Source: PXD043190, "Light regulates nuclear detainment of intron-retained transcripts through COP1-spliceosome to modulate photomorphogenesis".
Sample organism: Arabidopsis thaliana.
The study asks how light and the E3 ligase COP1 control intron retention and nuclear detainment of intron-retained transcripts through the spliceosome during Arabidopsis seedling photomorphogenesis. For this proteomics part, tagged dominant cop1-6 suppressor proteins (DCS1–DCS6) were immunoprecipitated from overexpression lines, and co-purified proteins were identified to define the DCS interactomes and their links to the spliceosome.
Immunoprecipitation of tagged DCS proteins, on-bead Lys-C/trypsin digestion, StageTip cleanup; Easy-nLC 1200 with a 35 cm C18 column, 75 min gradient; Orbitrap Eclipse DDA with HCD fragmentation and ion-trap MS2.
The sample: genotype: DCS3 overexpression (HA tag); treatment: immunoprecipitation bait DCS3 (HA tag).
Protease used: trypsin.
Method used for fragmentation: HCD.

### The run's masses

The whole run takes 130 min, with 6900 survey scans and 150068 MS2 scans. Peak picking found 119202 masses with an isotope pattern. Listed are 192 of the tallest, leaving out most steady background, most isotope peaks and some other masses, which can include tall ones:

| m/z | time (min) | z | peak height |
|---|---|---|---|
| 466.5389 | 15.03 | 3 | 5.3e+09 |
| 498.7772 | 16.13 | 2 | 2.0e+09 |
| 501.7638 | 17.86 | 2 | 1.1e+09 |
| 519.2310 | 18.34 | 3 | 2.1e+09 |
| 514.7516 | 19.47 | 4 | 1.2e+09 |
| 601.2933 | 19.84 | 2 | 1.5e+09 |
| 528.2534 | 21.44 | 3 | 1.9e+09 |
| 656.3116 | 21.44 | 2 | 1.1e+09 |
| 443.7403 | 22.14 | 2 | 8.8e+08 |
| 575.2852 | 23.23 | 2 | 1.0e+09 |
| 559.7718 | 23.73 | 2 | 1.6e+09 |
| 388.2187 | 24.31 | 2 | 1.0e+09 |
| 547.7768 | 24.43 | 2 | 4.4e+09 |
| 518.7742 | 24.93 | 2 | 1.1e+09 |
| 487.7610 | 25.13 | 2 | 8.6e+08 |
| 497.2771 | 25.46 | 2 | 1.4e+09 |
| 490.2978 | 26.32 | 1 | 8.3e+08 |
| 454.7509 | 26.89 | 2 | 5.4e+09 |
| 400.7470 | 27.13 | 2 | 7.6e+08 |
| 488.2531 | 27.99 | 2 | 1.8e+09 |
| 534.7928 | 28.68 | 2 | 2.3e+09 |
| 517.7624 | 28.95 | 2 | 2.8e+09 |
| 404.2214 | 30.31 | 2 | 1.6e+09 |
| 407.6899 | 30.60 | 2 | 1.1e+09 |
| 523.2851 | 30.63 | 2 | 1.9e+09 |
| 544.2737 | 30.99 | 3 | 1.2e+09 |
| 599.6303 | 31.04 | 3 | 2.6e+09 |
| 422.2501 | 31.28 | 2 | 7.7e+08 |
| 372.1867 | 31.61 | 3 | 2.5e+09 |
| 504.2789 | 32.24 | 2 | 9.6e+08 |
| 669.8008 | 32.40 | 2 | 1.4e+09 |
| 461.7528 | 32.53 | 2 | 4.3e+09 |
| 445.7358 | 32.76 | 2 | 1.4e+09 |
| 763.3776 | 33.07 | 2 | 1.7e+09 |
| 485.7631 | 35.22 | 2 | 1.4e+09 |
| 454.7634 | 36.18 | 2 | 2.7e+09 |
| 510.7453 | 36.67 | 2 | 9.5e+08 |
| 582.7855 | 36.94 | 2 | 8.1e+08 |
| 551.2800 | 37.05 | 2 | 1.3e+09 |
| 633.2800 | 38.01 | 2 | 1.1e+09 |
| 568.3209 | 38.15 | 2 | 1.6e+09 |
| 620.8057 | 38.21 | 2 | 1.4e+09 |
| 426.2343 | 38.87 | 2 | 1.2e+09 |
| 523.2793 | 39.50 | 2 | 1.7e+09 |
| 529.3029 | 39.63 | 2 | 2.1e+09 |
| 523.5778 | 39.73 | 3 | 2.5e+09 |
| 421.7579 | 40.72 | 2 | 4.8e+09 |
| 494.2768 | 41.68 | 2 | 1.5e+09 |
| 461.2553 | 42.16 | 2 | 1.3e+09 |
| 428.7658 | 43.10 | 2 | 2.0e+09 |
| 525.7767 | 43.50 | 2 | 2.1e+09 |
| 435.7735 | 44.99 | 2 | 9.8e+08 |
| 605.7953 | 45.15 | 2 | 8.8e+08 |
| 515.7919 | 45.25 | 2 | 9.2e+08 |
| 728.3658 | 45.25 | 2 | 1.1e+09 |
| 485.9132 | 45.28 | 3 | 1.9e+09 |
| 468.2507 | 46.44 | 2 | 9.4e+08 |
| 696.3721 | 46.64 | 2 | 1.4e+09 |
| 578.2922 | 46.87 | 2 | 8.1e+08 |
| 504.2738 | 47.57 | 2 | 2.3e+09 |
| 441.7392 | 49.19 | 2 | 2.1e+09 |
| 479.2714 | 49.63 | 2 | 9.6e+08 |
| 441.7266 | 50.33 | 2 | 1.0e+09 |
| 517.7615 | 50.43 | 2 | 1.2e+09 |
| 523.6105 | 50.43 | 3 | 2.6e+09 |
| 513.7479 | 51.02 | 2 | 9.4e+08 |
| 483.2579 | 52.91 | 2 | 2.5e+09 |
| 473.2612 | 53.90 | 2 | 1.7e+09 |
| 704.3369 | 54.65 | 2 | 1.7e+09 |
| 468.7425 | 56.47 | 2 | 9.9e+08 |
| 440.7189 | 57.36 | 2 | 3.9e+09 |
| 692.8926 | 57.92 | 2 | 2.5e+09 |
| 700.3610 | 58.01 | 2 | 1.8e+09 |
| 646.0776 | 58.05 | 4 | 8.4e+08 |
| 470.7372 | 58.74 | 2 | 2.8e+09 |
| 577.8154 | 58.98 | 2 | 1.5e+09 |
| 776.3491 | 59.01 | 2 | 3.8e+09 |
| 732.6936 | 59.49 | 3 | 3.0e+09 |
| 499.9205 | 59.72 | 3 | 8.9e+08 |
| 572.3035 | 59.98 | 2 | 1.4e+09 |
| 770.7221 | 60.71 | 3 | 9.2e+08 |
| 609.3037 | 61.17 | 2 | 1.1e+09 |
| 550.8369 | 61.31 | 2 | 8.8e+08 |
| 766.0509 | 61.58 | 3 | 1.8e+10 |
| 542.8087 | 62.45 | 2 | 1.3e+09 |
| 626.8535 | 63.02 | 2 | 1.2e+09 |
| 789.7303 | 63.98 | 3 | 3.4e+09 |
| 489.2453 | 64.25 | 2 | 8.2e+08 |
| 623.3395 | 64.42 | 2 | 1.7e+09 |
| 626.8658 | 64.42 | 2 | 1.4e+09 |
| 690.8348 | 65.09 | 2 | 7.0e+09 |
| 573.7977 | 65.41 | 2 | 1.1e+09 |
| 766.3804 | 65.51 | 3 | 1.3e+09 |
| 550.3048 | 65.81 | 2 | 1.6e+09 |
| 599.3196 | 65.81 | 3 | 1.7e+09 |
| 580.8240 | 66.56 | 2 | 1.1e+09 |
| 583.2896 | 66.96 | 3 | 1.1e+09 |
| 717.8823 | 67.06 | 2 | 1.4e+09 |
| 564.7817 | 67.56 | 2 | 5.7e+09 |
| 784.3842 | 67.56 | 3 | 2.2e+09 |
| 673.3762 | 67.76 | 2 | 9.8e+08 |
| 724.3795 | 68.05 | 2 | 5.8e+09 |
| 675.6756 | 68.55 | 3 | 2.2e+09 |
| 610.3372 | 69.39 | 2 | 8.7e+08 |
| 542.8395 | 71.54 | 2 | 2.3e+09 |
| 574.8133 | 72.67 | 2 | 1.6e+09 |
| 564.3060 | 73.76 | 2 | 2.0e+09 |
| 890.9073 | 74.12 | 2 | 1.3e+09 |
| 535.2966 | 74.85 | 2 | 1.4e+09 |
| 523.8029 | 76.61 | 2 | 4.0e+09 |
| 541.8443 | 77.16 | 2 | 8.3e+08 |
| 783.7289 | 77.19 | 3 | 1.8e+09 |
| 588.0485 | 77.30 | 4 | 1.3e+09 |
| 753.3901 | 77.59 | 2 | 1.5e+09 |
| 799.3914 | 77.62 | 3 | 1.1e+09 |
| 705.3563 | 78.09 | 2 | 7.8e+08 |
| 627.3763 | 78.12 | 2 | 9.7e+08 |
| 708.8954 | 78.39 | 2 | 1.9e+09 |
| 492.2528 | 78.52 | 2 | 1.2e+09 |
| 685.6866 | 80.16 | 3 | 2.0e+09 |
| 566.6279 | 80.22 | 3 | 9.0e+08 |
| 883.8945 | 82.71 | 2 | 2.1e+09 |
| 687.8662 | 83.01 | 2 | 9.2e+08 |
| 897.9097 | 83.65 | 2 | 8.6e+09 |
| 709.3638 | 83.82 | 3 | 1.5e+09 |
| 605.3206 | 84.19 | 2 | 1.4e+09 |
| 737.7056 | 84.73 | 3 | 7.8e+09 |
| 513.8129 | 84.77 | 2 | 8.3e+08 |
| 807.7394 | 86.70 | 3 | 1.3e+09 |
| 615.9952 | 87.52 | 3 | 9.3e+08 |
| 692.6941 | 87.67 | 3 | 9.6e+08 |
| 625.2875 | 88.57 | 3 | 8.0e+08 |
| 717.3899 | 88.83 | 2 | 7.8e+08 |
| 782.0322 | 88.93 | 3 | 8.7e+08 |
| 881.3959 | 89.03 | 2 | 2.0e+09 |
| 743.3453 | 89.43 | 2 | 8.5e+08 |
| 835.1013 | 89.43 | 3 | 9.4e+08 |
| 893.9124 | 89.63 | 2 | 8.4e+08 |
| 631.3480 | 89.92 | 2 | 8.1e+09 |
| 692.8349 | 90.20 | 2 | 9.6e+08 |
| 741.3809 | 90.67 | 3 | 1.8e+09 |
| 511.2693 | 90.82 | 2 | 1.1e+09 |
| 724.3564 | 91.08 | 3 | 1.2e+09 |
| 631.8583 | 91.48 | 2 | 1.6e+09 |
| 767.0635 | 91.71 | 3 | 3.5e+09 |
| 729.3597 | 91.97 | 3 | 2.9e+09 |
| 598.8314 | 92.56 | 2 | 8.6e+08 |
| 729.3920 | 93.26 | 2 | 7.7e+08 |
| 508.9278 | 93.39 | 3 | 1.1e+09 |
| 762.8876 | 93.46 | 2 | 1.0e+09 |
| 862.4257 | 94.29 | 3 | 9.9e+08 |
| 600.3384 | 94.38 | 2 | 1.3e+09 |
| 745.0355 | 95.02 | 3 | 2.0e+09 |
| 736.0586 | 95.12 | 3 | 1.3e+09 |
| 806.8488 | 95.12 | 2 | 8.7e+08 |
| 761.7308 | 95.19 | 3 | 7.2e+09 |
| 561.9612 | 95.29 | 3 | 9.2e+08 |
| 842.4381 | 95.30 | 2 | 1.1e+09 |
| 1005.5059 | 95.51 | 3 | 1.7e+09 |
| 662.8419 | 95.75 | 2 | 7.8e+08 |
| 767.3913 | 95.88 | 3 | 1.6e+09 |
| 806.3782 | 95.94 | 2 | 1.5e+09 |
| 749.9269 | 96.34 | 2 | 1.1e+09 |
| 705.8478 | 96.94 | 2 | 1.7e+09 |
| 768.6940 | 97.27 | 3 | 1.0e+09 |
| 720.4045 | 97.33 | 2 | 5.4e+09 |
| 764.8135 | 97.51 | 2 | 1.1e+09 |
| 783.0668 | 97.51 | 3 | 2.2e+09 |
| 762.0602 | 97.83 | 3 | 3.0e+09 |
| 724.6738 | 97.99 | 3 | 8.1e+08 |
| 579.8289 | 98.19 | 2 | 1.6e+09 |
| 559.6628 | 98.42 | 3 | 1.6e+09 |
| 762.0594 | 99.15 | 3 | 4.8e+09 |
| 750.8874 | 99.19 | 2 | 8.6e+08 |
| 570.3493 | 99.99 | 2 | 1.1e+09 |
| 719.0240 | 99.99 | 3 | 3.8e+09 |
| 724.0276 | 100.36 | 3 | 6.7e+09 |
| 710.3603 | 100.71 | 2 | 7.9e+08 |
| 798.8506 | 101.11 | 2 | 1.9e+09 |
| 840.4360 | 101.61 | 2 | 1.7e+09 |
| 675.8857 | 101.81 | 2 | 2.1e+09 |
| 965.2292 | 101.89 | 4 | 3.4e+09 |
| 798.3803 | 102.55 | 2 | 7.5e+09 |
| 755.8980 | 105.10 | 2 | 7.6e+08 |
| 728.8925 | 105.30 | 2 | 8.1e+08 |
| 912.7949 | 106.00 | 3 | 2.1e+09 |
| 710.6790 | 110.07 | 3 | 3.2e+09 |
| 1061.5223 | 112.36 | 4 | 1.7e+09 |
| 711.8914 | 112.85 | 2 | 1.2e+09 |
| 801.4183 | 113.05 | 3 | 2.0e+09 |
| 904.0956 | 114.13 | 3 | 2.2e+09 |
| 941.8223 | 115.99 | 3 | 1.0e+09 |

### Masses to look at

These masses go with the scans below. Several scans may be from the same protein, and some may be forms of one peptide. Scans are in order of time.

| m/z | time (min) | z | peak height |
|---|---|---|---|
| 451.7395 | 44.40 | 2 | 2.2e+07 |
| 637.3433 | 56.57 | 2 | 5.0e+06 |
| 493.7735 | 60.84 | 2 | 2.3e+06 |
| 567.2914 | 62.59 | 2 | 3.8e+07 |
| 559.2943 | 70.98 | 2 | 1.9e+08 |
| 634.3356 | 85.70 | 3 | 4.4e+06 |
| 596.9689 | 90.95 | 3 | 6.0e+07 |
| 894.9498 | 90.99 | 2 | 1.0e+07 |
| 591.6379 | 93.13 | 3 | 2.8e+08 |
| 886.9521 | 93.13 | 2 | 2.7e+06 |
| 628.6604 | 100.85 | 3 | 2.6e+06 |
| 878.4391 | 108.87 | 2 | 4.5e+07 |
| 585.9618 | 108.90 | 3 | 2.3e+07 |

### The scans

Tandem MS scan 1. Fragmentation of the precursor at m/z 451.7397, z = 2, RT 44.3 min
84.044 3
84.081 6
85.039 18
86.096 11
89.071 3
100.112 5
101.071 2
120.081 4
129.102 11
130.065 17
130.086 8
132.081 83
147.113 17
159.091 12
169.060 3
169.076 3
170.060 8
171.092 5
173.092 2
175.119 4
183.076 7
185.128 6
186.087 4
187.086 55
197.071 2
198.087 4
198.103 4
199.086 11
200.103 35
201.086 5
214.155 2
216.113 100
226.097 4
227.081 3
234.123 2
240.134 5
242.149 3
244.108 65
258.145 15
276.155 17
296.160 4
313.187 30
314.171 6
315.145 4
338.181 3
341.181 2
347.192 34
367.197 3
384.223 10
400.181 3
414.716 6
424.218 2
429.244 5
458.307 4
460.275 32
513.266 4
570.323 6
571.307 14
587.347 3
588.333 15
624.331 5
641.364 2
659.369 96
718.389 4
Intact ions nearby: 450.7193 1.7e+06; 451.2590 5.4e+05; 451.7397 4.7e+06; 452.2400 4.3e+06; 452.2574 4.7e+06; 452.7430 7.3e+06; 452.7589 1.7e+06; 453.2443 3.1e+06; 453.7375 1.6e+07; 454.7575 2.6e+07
Fragment ions: y1 at 147.113, y2 at 276.155, y3 at 347.192, y4 at 460.275, y5 at 588.333, y6 at 659.369, b2 at 244.108, b3 at 315.145, y1-H2O at 129.102, y1-NH3 at 130.086, y2-H2O at 258.145, y5-H2O at 570.323, y5-NH3 at 571.307, y6-H2O at 641.364, y7-NH3 2+ at 414.716, b2-H2O at 226.097, a2 at 216.113, internal AE-CO at 173.092, internal AE-H2O at 183.076, internal LA at 185.128, internal AQ at 200.103, internal AE at 201.086, internal QL-CO at 214.155, internal QL at 242.149, internal LAE-H2O at 296.160, internal AQL at 313.187, internal LAE at 314.171, internal AQLA at 384.223, imm(E-H2O) at 84.044, imm(K-NH3) at 84.081, imm(L/I) at 86.096, imm(Q) at 101.071, imm(W) at 159.091
Best match: GWAQLAEK [secure, 99%]

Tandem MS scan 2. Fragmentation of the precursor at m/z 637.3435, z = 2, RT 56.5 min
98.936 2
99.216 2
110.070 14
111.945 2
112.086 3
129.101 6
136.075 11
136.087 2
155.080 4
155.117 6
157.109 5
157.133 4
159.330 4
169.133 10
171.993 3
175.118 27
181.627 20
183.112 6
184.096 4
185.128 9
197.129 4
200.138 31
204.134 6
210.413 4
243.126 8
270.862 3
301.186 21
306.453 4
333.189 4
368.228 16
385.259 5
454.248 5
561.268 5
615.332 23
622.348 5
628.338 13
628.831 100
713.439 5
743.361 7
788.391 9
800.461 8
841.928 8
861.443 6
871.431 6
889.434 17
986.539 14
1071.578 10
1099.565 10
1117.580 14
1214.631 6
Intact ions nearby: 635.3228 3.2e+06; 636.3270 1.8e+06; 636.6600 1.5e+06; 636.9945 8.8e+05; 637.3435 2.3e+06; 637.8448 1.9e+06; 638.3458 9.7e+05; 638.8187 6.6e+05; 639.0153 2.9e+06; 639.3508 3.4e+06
Fragment ions: y1 at 175.118, y3 at 385.259, y6 at 713.439, y7 at 800.461, y8 at 986.539, y9 at 1117.580, b4 at 561.268, b6 at 788.391, b7 at 889.434, b9 at 1099.565, y1-H2O at 157.109, y3-NH3 at 368.228, b7-H2O at 871.431, a7 at 861.443, a9 at 1071.578, precursor-H2O 2+ at 628.338, precursor-NH3 2+ at 628.831, imm(R-NH3) at 112.086
Best match: RMWSVQTPLR [secure, 99%]

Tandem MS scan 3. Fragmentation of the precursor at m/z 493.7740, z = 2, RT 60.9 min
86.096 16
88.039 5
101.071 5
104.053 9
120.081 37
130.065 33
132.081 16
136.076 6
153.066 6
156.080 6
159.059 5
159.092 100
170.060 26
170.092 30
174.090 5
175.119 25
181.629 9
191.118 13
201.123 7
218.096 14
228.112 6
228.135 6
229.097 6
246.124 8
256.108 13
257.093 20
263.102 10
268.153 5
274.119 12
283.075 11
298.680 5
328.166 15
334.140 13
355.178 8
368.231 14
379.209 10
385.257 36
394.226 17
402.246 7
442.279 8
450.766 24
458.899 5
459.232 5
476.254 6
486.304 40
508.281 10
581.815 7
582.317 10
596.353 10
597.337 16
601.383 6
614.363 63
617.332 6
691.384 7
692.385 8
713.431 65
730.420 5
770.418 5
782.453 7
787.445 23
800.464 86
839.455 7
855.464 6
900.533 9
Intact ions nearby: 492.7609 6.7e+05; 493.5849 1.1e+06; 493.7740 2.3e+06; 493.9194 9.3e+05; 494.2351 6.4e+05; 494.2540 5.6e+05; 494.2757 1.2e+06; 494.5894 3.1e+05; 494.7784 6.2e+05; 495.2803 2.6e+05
Against scan 2, this peptide measures about 287.14 Da lighter. Recurring here: that scan's y1, y3, y6 and y7.
Fragment ions: y1 at 175.119, y3 at 385.257, y4 at 486.304, y5 at 614.363, y6 at 713.431, y7 at 800.464, b2 at 274.119, y3-NH3 at 368.231, y5-H2O at 596.353, y5-NH3 at 597.337, y5-H2O 2+ at 298.680, y7-H2O at 782.453, b2-H2O at 256.108, b3-H2O at 355.178, a2 at 246.124, internal VQ at 228.135, imm(L/I) at 86.096, imm(Q) at 101.071, imm(W) at 159.092
Best match: WSVQTPLR [secure, 99%]

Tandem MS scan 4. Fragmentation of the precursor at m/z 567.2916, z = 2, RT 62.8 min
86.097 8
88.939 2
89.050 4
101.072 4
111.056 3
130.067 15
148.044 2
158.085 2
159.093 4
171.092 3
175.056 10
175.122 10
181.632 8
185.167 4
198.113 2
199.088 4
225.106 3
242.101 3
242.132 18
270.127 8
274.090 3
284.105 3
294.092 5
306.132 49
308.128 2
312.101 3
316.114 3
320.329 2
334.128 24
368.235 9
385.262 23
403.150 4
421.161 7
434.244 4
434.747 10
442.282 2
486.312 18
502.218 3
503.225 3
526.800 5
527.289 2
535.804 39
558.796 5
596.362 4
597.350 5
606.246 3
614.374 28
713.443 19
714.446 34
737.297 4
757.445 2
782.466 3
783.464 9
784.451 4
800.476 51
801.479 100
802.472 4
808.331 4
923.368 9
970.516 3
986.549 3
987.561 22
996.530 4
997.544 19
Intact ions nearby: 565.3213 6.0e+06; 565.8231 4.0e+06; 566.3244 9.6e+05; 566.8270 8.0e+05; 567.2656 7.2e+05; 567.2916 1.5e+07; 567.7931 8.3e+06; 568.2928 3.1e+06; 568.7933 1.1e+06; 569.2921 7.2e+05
Against scan 2, the neutral mass is about 140.10 Da lighter. Recurring here: that scan's y1, y3, y6 and y7. Moved by the same mass: that scan's b4 to 421.161 (b3 here).
Fragment ions: y1 at 175.122, y3 at 385.262, y4 at 486.312, y5 at 614.374, y6 at 713.443, y7 at 800.476, b2 at 334.128, b3 at 421.161, y3-NH3 at 368.235, y5-H2O at 596.362, y5-NH3 at 597.350, y7-H2O at 782.466, b2-CH4SO at 270.127, b2-H2O at 316.114, b3-H2O at 403.150, b4-H2O at 502.218, a2 at 306.132, imm(L/I) at 86.097, imm(Q) at 101.072, imm(W) at 159.093
Best match: M[+15.9949]WSVQTPLR [secure, 99%]

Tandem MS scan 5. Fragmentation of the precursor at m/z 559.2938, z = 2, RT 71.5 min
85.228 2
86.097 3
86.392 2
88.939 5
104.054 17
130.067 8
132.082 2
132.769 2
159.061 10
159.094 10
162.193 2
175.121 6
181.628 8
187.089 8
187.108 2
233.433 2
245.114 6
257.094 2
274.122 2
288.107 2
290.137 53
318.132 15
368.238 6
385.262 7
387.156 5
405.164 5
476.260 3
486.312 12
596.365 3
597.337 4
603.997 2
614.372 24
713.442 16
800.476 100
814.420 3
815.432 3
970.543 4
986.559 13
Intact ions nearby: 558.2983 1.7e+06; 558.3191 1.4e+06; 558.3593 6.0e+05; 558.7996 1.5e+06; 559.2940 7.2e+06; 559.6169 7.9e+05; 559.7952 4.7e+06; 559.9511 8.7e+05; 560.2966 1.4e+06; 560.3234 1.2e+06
Compared with scan 4, this peptide measures about 16.00 Da lighter. The peaks in common include that scan's y1, y3, y4, y5, y6 and y7. Shifted by that mass: scan 4's b2 to 318.132, b3 to 405.164.
Fragment ions: y1 at 175.121, y3 at 385.262, y4 at 486.312, y5 at 614.372, y6 at 713.442, y7 at 800.476, y8 at 986.559, b2 at 318.132, b3 at 405.164, y3-NH3 at 368.238, y5-H2O at 596.365, b3-H2O at 387.156, a2 at 290.137, internal WS at 274.122, imm(L/I) at 86.097, imm(M) at 104.054, imm(W) at 159.094
Best match: MWSVQTPLR [secure, 99%]

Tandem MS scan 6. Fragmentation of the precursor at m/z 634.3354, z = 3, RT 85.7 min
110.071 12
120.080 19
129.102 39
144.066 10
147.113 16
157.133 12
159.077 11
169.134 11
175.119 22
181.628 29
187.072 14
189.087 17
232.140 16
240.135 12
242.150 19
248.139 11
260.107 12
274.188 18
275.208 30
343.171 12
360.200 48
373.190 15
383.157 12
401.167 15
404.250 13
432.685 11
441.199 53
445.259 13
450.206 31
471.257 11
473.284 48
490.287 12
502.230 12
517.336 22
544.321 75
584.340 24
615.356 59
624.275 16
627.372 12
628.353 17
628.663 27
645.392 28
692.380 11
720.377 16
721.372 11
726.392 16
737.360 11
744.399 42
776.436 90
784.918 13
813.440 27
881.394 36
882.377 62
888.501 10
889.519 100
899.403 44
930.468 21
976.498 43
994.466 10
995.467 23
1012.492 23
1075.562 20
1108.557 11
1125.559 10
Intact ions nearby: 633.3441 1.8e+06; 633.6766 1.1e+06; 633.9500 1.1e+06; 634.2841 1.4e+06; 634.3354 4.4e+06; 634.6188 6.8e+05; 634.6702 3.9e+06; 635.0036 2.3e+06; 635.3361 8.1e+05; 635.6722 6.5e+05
Fragment ions: y1 at 147.113, y2 at 275.208, y3 at 404.250, y4 at 517.336, y5 at 645.392, y6 at 776.436, y7 at 889.519, y7 2+ at 445.259, y14 2+ at 813.440, b8 at 899.403, b8 2+ at 450.206, b9 at 1012.492, b10 at 1125.559, y1-H2O at 129.102, b8-H2O at 881.394, b8-NH3 at 882.377, b8-H2O 2+ at 441.199, b9-H2O at 994.466, b9-NH3 at 995.467, a2 at 248.139, precursor-NH3 3+ at 628.663, internal QL at 242.150, internal MQ at 260.107, internal LMQ at 373.190, internal MQLE at 502.230, imm(H) at 110.071, imm(F) at 120.080
Best match: QFHGLSNDILMQLEKK [secure, 99%]

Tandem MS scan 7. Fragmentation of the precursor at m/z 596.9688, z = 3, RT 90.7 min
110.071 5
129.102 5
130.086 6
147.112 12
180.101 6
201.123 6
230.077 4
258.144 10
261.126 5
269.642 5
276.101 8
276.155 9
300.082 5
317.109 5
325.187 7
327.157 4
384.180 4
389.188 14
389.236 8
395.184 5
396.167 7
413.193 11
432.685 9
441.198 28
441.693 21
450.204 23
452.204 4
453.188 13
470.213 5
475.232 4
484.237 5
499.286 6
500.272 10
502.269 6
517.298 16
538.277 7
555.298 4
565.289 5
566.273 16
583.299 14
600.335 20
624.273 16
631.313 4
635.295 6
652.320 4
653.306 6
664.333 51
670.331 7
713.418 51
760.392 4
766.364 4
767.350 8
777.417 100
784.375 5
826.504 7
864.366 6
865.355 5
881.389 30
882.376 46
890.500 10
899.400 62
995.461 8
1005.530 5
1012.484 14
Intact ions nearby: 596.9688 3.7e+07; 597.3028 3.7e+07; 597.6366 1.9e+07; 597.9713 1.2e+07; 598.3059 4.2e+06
Against scan 6, this peptide measures about 112.10 Da lighter. Shared peaks include scan 6's b8, b8 2+, b9 and y1. Shifted by that mass: scan 6's y6 to 664.333 (y5 here), y7 to 777.417 (y6 here).
Fragment ions: y1 at 147.112, y2 at 276.155, y3 at 389.236, y4 at 517.298, y5 at 664.333, y6 at 777.417, y7 at 890.500, y8 at 1005.530, b3 at 413.193, b4 at 470.213, b5 at 583.299, b6 at 670.331, b7 at 784.375, b8 at 899.400, b8 2+ at 450.204, b9 at 1012.484, y1-H2O at 129.102, y1-NH3 at 130.086, y2-H2O at 258.144, y4-H2O at 499.286, y4-NH3 at 500.272, y5-CH4SO at 600.335, y6-CH4SO at 713.418, y6-NH3 at 760.392, y7-CH4SO at 826.504, b3-H2O at 395.184, b3-NH3 at 396.167, b4-H2O at 452.204, b4-NH3 at 453.188, b5-H2O at 565.289, b5-NH3 at 566.273, b6-H2O at 652.320, b6-NH3 at 653.306, b6-NH3 2+ at 327.157, b7-H2O at 766.364, b7-NH3 at 767.350, b7-NH3 2+ at 384.180, b8-H2O at 881.389, b8-NH3 at 882.376, b8-H2O 2+ at 441.198, b8-NH3 2+ at 441.693, b9-NH3 at 995.461, internal LS at 201.123, internal ND at 230.077, internal LM[+15.9949] at 261.126, internal M[+15.9949]Q at 276.101, internal SND at 317.109, internal LM[+15.9949]Q at 389.188, internal ILM[+15.9949]Q at 502.269, imm(H) at 110.071
Best match: QFHGLSNDILM[+15.9949]QLEK [secure, 99%]

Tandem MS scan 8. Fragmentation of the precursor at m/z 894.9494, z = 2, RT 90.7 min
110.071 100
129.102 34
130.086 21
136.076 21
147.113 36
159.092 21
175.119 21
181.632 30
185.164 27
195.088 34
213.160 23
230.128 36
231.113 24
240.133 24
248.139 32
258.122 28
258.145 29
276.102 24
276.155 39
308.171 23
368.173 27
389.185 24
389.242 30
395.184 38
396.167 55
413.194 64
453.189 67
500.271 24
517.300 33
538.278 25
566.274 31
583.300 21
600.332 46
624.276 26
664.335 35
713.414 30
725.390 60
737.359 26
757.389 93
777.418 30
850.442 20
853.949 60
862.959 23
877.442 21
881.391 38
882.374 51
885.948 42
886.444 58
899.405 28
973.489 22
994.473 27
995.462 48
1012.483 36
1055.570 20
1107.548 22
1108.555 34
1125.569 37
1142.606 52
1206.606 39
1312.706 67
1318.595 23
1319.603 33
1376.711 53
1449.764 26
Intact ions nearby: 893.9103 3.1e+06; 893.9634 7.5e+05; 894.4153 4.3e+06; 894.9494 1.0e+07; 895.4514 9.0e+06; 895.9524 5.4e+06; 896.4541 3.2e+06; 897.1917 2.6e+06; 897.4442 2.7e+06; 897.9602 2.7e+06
The same neutral mass as scan 7, in a different charge state and at about the same time. Shared peaks include that scan's b8, b9, y1, y2, y3, y4, y5 and y6.
Fragment ions: y1 at 147.113, y2 at 276.155, y3 at 389.242, y4 at 517.300, y5 at 664.335, y6 at 777.418, y10 at 1206.606, y12 at 1376.711, b3 at 413.194, b5 at 583.300, b8 at 899.405, b9 at 1012.483, b10 at 1125.569, b13 2+ at 757.389, y1-H2O at 129.102, y1-NH3 at 130.086, y2-H2O at 258.145, y4-NH3 at 500.271, y5-CH4SO at 600.332, y9-CH4SO at 1055.570, y10-CH4SO at 1142.606, y12-CH4SO at 1312.706, y13-CH4SO at 1449.764, b2-H2O at 258.122, b3-H2O at 395.184, b3-NH3 at 396.167, b4-NH3 at 453.189, b5-NH3 at 566.274, b8-H2O at 881.391, b8-NH3 at 882.374, b9-H2O at 994.473, b9-NH3 at 995.462, b10-H2O at 1107.548, b10-NH3 at 1108.555, a2 at 248.139, precursor-CH4SO 2+ at 862.959, precursor-H2O 2+ at 885.948, precursor-NH3 2+ at 886.444, internal HG at 195.088, internal M[+15.9949]Q at 276.102, internal HGL at 308.171, internal LM[+15.9949]Q at 389.185, imm(H) at 110.071
Best match: QFHGLSNDILM[+15.9949]QLEK [secure, 99%]

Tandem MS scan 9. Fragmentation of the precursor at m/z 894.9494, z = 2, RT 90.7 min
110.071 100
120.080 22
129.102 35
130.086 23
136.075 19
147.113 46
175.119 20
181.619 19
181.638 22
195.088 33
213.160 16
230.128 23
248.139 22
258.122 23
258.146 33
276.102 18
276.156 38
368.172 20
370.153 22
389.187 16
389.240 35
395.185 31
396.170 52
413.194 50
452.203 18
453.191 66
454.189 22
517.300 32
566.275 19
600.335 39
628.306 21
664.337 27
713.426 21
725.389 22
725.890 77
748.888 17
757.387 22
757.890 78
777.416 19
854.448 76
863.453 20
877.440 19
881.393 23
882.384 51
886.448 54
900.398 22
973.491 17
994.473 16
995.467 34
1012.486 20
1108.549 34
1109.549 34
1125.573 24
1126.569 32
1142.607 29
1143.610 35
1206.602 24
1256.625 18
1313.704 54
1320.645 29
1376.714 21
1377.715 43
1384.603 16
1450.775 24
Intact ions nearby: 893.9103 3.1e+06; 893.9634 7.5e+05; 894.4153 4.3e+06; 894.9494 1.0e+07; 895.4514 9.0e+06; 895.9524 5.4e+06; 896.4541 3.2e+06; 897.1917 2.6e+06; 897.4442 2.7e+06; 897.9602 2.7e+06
Same precursor as scan 8 and at about the same time. The peaks in common include scan 8's y1, y2, y3, y4, y5, y6, y10 and y12.
Fragment ions: y1 at 147.113, y2 at 276.156, y3 at 389.240, y4 at 517.300, y5 at 664.337, y6 at 777.416, y10 at 1206.602, y12 at 1376.714, b3 at 413.194, b9 at 1012.486, b10 at 1125.573, b13 2+ at 757.387, y1-H2O at 129.102, y1-NH3 at 130.086, y2-H2O at 258.146, y5-CH4SO at 600.335, y10-CH4SO at 1142.607, b2-H2O at 258.122, b3-H2O at 395.185, b3-NH3 at 396.170, b4-H2O at 452.203, b4-NH3 at 453.191, b5-NH3 at 566.275, b8-H2O at 881.393, b8-NH3 at 882.384, b9-H2O at 994.473, b9-NH3 at 995.467, b10-NH3 at 1108.549, a2 at 248.139, precursor-NH3 2+ at 886.448, internal HG at 195.088, internal M[+15.9949]Q at 276.102, internal LM[+15.9949]Q at 389.187, imm(H) at 110.071, imm(F) at 120.080, b10-NH3 13C at 1109.549, b10 13C at 1126.569, y10-CH4SO 13C at 1143.610
Best match: QFHGLSNDILM[+15.9949]QLEK [secure, 99%]

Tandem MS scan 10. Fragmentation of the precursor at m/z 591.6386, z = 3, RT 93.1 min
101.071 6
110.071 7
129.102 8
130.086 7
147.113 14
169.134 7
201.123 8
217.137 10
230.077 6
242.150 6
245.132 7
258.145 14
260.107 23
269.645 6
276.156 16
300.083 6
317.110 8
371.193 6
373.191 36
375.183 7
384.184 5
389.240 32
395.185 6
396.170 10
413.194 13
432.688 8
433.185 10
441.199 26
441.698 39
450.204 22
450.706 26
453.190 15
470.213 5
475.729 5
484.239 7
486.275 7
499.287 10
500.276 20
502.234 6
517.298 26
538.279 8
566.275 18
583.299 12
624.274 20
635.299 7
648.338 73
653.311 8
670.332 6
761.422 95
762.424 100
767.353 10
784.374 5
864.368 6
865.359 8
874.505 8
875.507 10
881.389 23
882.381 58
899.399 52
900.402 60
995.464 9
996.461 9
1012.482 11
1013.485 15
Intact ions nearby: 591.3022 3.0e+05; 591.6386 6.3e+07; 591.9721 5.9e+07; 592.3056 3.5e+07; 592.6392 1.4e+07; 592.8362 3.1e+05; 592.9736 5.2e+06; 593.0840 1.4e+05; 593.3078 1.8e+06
Against scan 8, the neutral mass is about 15.99 Da lighter. The peaks in common include that scan's b3, b5, b8, b9, y1, y2, y3 and y4. Shifted by that mass: that scan's y5 to 648.338, y6 to 761.422.
Fragment ions: y1 at 147.113, y2 at 276.156, y3 at 389.240, y4 at 517.298, y5 at 648.338, y6 at 761.422, y7 at 874.505, b3 at 413.194, b4 at 470.213, b5 at 583.299, b6 at 670.332, b7 at 784.374, b8 at 899.399, b8 2+ at 450.204, b9 at 1012.482, y1-H2O at 129.102, y1-NH3 at 130.086, y2-H2O at 258.145, y4-H2O at 499.287, y4-NH3 at 500.276, b3-H2O at 395.185, b3-NH3 at 396.170, b4-NH3 at 453.190, b5-NH3 at 566.275, b6-NH3 at 653.311, b7-NH3 at 767.353, b8-H2O at 881.389, b8-NH3 at 882.381, b8-H2O 2+ at 441.199, b9-NH3 at 995.464, a1 at 101.071, internal LS at 201.123, internal LM-CO at 217.137, internal ND at 230.077, internal QL at 242.150, internal LM at 245.132, internal MQ at 260.107, internal SND at 317.110, internal QLE at 371.193, internal LMQ at 373.191, internal ILMQ at 486.275, internal MQLE at 502.234, imm(H) at 110.071, b8 13C at 900.402, b9-NH3 13C at 996.461
Best match: QFHGLSNDILMQLEK [secure, 99%]

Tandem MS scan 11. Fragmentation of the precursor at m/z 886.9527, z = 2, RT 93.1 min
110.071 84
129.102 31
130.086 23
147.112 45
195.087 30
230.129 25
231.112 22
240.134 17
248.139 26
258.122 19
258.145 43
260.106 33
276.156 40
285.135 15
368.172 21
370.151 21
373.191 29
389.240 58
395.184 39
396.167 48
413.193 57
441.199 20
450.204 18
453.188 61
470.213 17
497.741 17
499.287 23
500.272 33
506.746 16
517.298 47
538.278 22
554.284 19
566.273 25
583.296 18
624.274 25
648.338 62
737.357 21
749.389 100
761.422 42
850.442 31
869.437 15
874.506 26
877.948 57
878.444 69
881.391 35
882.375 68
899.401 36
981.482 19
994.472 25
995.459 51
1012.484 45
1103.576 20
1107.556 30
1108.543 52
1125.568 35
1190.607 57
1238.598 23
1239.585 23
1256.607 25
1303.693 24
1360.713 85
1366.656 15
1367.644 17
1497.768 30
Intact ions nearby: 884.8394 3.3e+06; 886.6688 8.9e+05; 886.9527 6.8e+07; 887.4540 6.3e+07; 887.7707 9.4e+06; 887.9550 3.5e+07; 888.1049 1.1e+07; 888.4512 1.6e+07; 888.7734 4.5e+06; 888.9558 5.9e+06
Same neutral mass as scan 10, in a different charge state and at about the same time. Shared peaks include that scan's b9, y1, y2, y3, y4, y5, y6 and y7.
Fragment ions: y1 at 147.112, y2 at 276.156, y3 at 389.240, y4 at 517.298, y5 at 648.338, y6 at 761.422, y7 at 874.506, y9 at 1103.576, y10 at 1190.607, y11 at 1303.693, y12 at 1360.713, b3 at 413.193, b4 at 470.213, b5 at 583.296, b8 at 899.401, b8 2+ at 450.204, b9 at 1012.484, b9 2+ at 506.746, b10 at 1125.568, b11 at 1256.607, y1-H2O at 129.102, y1-NH3 at 130.086, y2-H2O at 258.145, y4-H2O at 499.287, y4-NH3 at 500.272, b2-H2O at 258.122, b3-H2O at 395.184, b3-NH3 at 396.167, b4-NH3 at 453.188, b5-NH3 at 566.273, b8-H2O at 881.391, b8-NH3 at 882.375, b8-H2O 2+ at 441.199, b9-H2O at 994.472, b9-NH3 at 995.459, b9-H2O 2+ at 497.741, b10-H2O at 1107.556, b10-NH3 at 1108.543, b10-H2O 2+ at 554.284, b11-H2O at 1238.598, b11-NH3 at 1239.585, b12-H2O at 1366.656, b12-NH3 at 1367.644, a2 at 248.139, precursor-H2O 2+ at 877.948, precursor-NH3 2+ at 878.444, internal HG at 195.087, internal MQ at 260.106, internal FH at 285.135, internal LMQ at 373.191, imm(H) at 110.071
Best match: QFHGLSNDILMQLEK [secure, 99%]

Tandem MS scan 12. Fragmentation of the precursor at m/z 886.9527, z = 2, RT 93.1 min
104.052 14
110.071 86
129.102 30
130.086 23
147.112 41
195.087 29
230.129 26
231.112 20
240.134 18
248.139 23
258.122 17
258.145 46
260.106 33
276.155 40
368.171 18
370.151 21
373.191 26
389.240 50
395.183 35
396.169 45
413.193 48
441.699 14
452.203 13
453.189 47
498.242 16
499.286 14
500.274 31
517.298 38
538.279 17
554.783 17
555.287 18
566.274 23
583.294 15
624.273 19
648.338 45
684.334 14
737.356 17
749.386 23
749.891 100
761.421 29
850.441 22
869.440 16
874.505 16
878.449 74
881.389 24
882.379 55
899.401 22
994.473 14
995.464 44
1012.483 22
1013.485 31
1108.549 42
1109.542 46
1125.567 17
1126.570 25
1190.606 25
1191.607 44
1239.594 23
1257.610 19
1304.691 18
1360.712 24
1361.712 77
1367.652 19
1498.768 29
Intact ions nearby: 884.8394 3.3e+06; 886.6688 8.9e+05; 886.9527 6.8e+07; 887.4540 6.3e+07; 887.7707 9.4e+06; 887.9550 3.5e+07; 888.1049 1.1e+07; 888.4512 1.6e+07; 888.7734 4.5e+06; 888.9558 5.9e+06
The same precursor as scan 11 and at about the same time. Recurring here: scan 11's y2, y3, y4, y5, y6, y7, y10 and y12.
Fragment ions: y1 at 147.112, y2 at 276.155, y3 at 389.240, y4 at 517.298, y5 at 648.338, y6 at 761.421, y7 at 874.505, y10 at 1190.606, y12 at 1360.712, b3 at 413.193, b5 at 583.294, b8 at 899.401, b9 at 1012.483, b10 at 1125.567, y1-H2O at 129.102, y1-NH3 at 130.086, y2-H2O at 258.145, y4-H2O at 499.286, y4-NH3 at 500.274, b2-H2O at 258.122, b3-H2O at 395.183, b3-NH3 at 396.169, b4-H2O at 452.203, b4-NH3 at 453.189, b5-NH3 at 566.274, b8-H2O at 881.389, b8-NH3 at 882.379, b9-H2O at 994.473, b9-NH3 at 995.464, b10-NH3 at 1108.549, a2 at 248.139, internal HG at 195.087, internal MQ at 260.106, internal LMQ at 373.191, imm(M) at 104.052, imm(H) at 110.071
Best match: QFHGLSNDILMQLEK [secure, 99%]

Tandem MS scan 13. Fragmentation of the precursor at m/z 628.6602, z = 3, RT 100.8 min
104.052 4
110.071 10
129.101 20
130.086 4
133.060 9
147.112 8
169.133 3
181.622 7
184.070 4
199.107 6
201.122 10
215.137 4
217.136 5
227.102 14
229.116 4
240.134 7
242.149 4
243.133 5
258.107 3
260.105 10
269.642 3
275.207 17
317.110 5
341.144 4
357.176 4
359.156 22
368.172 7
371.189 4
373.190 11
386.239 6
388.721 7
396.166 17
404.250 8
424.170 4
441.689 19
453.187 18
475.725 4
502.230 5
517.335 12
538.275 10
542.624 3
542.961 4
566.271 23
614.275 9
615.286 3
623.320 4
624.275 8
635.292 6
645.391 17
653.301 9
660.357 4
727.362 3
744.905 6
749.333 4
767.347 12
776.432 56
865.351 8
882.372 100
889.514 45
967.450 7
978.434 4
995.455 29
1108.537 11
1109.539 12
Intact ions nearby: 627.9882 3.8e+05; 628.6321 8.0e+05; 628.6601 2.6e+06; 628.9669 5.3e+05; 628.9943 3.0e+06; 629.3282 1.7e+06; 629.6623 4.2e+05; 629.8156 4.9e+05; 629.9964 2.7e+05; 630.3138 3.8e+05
Relative to scan 6, this peptide measures about 17.03 Da lighter. Recurring here: that scan's y1, y2, y3, y4, y5, y6 and y7. Shifted by that mass, divided by the ion's charge: scan 6's b8 to 882.372, b8 2+ to 441.689, b9 to 995.455, b10 to 1108.537.
Fragment ions: y1 at 147.112, y2 at 275.207, y3 at 404.250, y4 at 517.335, y5 at 645.391, y6 at 776.432, y6 2+ at 388.721, y7 at 889.514, y13 2+ at 744.905, y14 3+ at 542.624, b3 at 396.166, b4 at 453.187, b5 at 566.271, b6 at 653.301, b7 at 767.347, b8 at 882.372, b8 2+ at 441.689, b9 at 995.455, b10 at 1108.537, y1-H2O at 129.101, y1-NH3 at 130.086, y3-H2O at 386.239, b6-H2O at 635.292, b7-H2O at 749.333, b8-NH3 at 865.351, b9-NH3 at 978.434, a3 at 368.172, a5 at 538.275, internal LS at 201.122, internal LE-CO at 215.137, internal DI at 229.116, internal QL at 242.149, internal LE at 243.133, internal MQ at 260.105, internal SND at 317.110, internal QLE at 371.189, internal LMQ at 373.190, internal MQLE at 502.230, imm(M) at 104.052, imm(H) at 110.071, y14 3+ 13C at 542.961, b10 13C at 1109.539
Best match: [-17.0265]-QFHGLSNDILMQLEKK [secure, 99%]

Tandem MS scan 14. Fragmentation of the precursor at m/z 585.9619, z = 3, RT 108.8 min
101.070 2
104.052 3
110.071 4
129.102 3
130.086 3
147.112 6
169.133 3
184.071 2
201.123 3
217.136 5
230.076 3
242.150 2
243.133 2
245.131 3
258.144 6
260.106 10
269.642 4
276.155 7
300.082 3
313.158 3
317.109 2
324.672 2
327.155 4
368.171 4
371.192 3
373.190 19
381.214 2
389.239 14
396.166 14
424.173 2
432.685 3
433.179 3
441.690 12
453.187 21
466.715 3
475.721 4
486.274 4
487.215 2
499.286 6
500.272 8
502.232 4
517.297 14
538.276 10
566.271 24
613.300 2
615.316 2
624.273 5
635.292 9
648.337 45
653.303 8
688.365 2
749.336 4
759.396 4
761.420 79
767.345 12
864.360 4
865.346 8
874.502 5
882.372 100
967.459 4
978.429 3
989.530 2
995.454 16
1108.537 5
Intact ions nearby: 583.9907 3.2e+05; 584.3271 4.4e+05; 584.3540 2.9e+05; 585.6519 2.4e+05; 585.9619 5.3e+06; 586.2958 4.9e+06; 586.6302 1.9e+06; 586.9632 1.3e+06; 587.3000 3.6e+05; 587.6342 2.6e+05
Relative to scan 11, this peptide measures about 17.03 Da lighter. Recurring here: that scan's y1, y2, y3, y4, y5, y6 and y7. Moved by the same mass, divided by the ion's charge: scan 11's b3 to 396.166, b4 to 453.187, b5 to 566.271, b8 to 882.372, b8 2+ to 441.690.
Fragment ions: y1 at 147.112, y2 at 276.155, y3 at 389.239, y4 at 517.297, y5 at 648.337, y5 2+ at 324.672, y6 at 761.420, y6 2+ at 381.214, y7 at 874.502, y8 at 989.530, b3 at 396.166, b4 at 453.187, b5 at 566.271, b6 at 653.303, b6 2+ at 327.155, b7 at 767.345, b8 at 882.372, b8 2+ at 441.690, b9 at 995.454, b10 at 1108.537, y1-H2O at 129.102, y1-NH3 at 130.086, y2-H2O at 258.144, y4-H2O at 499.286, y4-NH3 at 500.272, b6-H2O at 635.292, b7-H2O at 749.336, b8-H2O at 864.360, b8-NH3 at 865.346, b8-H2O 2+ at 432.685, b8-NH3 2+ at 433.179, b9-NH3 at 978.429, a3 at 368.171, a5 at 538.276, a9 at 967.459, internal LS at 201.123, internal LM-CO at 217.136, internal ND at 230.076, internal QL at 242.150, internal LE at 243.133, internal LM at 245.131, internal MQ at 260.106, internal SND at 317.109, internal QLE at 371.192, internal LMQ at 373.190, internal ILMQ at 486.274, internal MQLE at 502.232, imm(Q) at 101.070, imm(M) at 104.052, imm(H) at 110.071
Best match: [-17.0265]-QFHGLSNDILMQLEK [secure, 99%]

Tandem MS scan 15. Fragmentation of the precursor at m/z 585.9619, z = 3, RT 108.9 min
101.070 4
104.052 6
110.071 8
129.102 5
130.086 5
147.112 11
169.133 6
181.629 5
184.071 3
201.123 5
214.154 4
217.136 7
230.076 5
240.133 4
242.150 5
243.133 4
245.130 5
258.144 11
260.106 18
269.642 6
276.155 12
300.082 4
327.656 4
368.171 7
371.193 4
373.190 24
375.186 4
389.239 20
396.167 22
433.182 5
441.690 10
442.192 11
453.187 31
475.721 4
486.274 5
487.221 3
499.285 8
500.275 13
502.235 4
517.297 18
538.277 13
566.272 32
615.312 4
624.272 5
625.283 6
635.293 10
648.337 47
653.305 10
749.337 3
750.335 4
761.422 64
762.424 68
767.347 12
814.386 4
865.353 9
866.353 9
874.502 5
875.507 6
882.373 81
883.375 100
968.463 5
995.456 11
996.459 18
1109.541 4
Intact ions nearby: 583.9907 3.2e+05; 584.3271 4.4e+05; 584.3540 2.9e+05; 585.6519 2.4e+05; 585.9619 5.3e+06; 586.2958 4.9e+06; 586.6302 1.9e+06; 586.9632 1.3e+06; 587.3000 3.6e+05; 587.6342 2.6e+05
Same precursor as scan 14 and at about the same time. Recurring here: scan 14's b9, y1, y2, y3, y4, y5, y6 and y7.
Fragment ions: y1 at 147.112, y2 at 276.155, y3 at 389.239, y4 at 517.297, y5 at 648.337, y6 at 761.422, y7 at 874.502, b3 at 396.167, b4 at 453.187, b5 at 566.272, b6 at 653.305, b7 at 767.347, b8 at 882.373, b8 2+ at 441.690, b9 at 995.456, y1-H2O at 129.102, y1-NH3 at 130.086, y2-H2O at 258.144, y4-H2O at 499.285, y4-NH3 at 500.275, b6-H2O at 635.293, b7-H2O at 749.337, b8-NH3 at 865.353, b8-NH3 2+ at 433.182, a3 at 368.171, a5 at 538.277, internal LS at 201.123, internal QL-CO at 214.154, internal LM-CO at 217.136, internal ND at 230.076, internal QL at 242.150, internal LE at 243.133, internal LM at 245.130, internal MQ at 260.106, internal QLE at 371.193, internal LMQ at 373.190, internal ILMQ at 486.274, internal MQLE at 502.235, imm(Q) at 101.070, imm(M) at 104.052, imm(H) at 110.071, b8-NH3 13C at 866.353
Best match: [-17.0265]-QFHGLSNDILMQLEK [secure, 99%]

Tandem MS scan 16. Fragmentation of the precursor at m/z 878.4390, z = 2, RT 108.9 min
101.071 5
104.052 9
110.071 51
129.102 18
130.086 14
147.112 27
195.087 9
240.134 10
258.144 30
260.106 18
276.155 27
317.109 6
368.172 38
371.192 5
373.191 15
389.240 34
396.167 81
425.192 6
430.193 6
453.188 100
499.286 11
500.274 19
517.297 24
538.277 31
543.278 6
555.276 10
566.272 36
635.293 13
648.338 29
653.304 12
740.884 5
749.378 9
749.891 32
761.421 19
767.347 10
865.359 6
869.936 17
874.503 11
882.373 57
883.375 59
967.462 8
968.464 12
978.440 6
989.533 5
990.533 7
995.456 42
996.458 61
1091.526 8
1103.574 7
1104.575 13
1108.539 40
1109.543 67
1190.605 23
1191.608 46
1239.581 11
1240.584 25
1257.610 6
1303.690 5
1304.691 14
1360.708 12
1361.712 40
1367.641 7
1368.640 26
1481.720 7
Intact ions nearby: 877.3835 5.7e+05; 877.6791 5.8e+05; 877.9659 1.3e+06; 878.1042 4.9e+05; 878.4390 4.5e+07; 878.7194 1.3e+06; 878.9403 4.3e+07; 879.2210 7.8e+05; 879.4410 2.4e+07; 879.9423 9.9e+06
The same neutral mass as scan 14, at another charge and at about the same time. The peaks in common include that scan's y1, y2, y3, y4, y5, y6, y7 and y8.
Fragment ions: y1 at 147.112, y2 at 276.155, y3 at 389.240, y4 at 517.297, y5 at 648.338, y6 at 761.421, y7 at 874.503, y8 at 989.533, y9 at 1103.574, y10 at 1190.605, y11 at 1303.690, y12 at 1360.708, b3 at 396.167, b4 at 453.188, b5 at 566.272, b6 at 653.304, b7 at 767.347, b8 at 882.373, b9 at 995.456, b10 at 1108.539, b11 at 1239.581, b12 at 1367.641, y1-H2O at 129.102, y1-NH3 at 130.086, y2-H2O at 258.144, y4-H2O at 499.286, y4-NH3 at 500.274, b6-H2O at 635.293, a3 at 368.172, a4 at 425.192, a5 at 538.277, a9 at 967.462, internal HG at 195.087, internal MQ at 260.106, internal SND at 317.109, internal QLE at 371.192, internal LMQ at 373.191, internal LSND at 430.193, imm(Q) at 101.071, imm(M) at 104.052, imm(H) at 110.071, b8 13C at 883.375
Best match: [-17.0265]-QFHGLSNDILMQLEK [secure, 99%]

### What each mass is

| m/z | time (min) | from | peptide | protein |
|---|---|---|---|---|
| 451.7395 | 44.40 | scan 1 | GWAQLAEK | BRR2A |
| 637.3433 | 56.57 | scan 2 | RMWSVQTPLR | BRR2A |
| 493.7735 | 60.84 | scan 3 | WSVQTPLR | BRR2A |
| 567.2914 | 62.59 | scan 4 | M[+15.9949]WSVQTPLR | BRR2A |
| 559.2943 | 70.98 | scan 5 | MWSVQTPLR | BRR2A |
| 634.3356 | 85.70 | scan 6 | QFHGLSNDILMQLEKK | BRR2A |
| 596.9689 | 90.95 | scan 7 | QFHGLSNDILM[+15.9949]QLEK | BRR2A |
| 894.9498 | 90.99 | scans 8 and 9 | QFHGLSNDILM[+15.9949]QLEK | BRR2A |
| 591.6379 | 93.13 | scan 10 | QFHGLSNDILMQLEK | BRR2A |
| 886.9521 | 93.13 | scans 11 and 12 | QFHGLSNDILMQLEK | BRR2A |
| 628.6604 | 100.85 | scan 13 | [-17.0265]-QFHGLSNDILMQLEKK | BRR2A |
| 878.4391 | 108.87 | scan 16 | [-17.0265]-QFHGLSNDILMQLEK | BRR2A |
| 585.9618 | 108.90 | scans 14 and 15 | [-17.0265]-QFHGLSNDILMQLEK | BRR2A |

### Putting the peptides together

- Scans 1, 2, 3, 4, 5, 6, 7, 8, 9, 10, 11, 12, 13, 14, 15 and 16: 6 peptides of DExH-box ATP-dependent RNA helicase DExH12 (BRR2A, Q9SYP1). These scans cover residues 1127-1134 and 1145-1170 of its 2171 residues.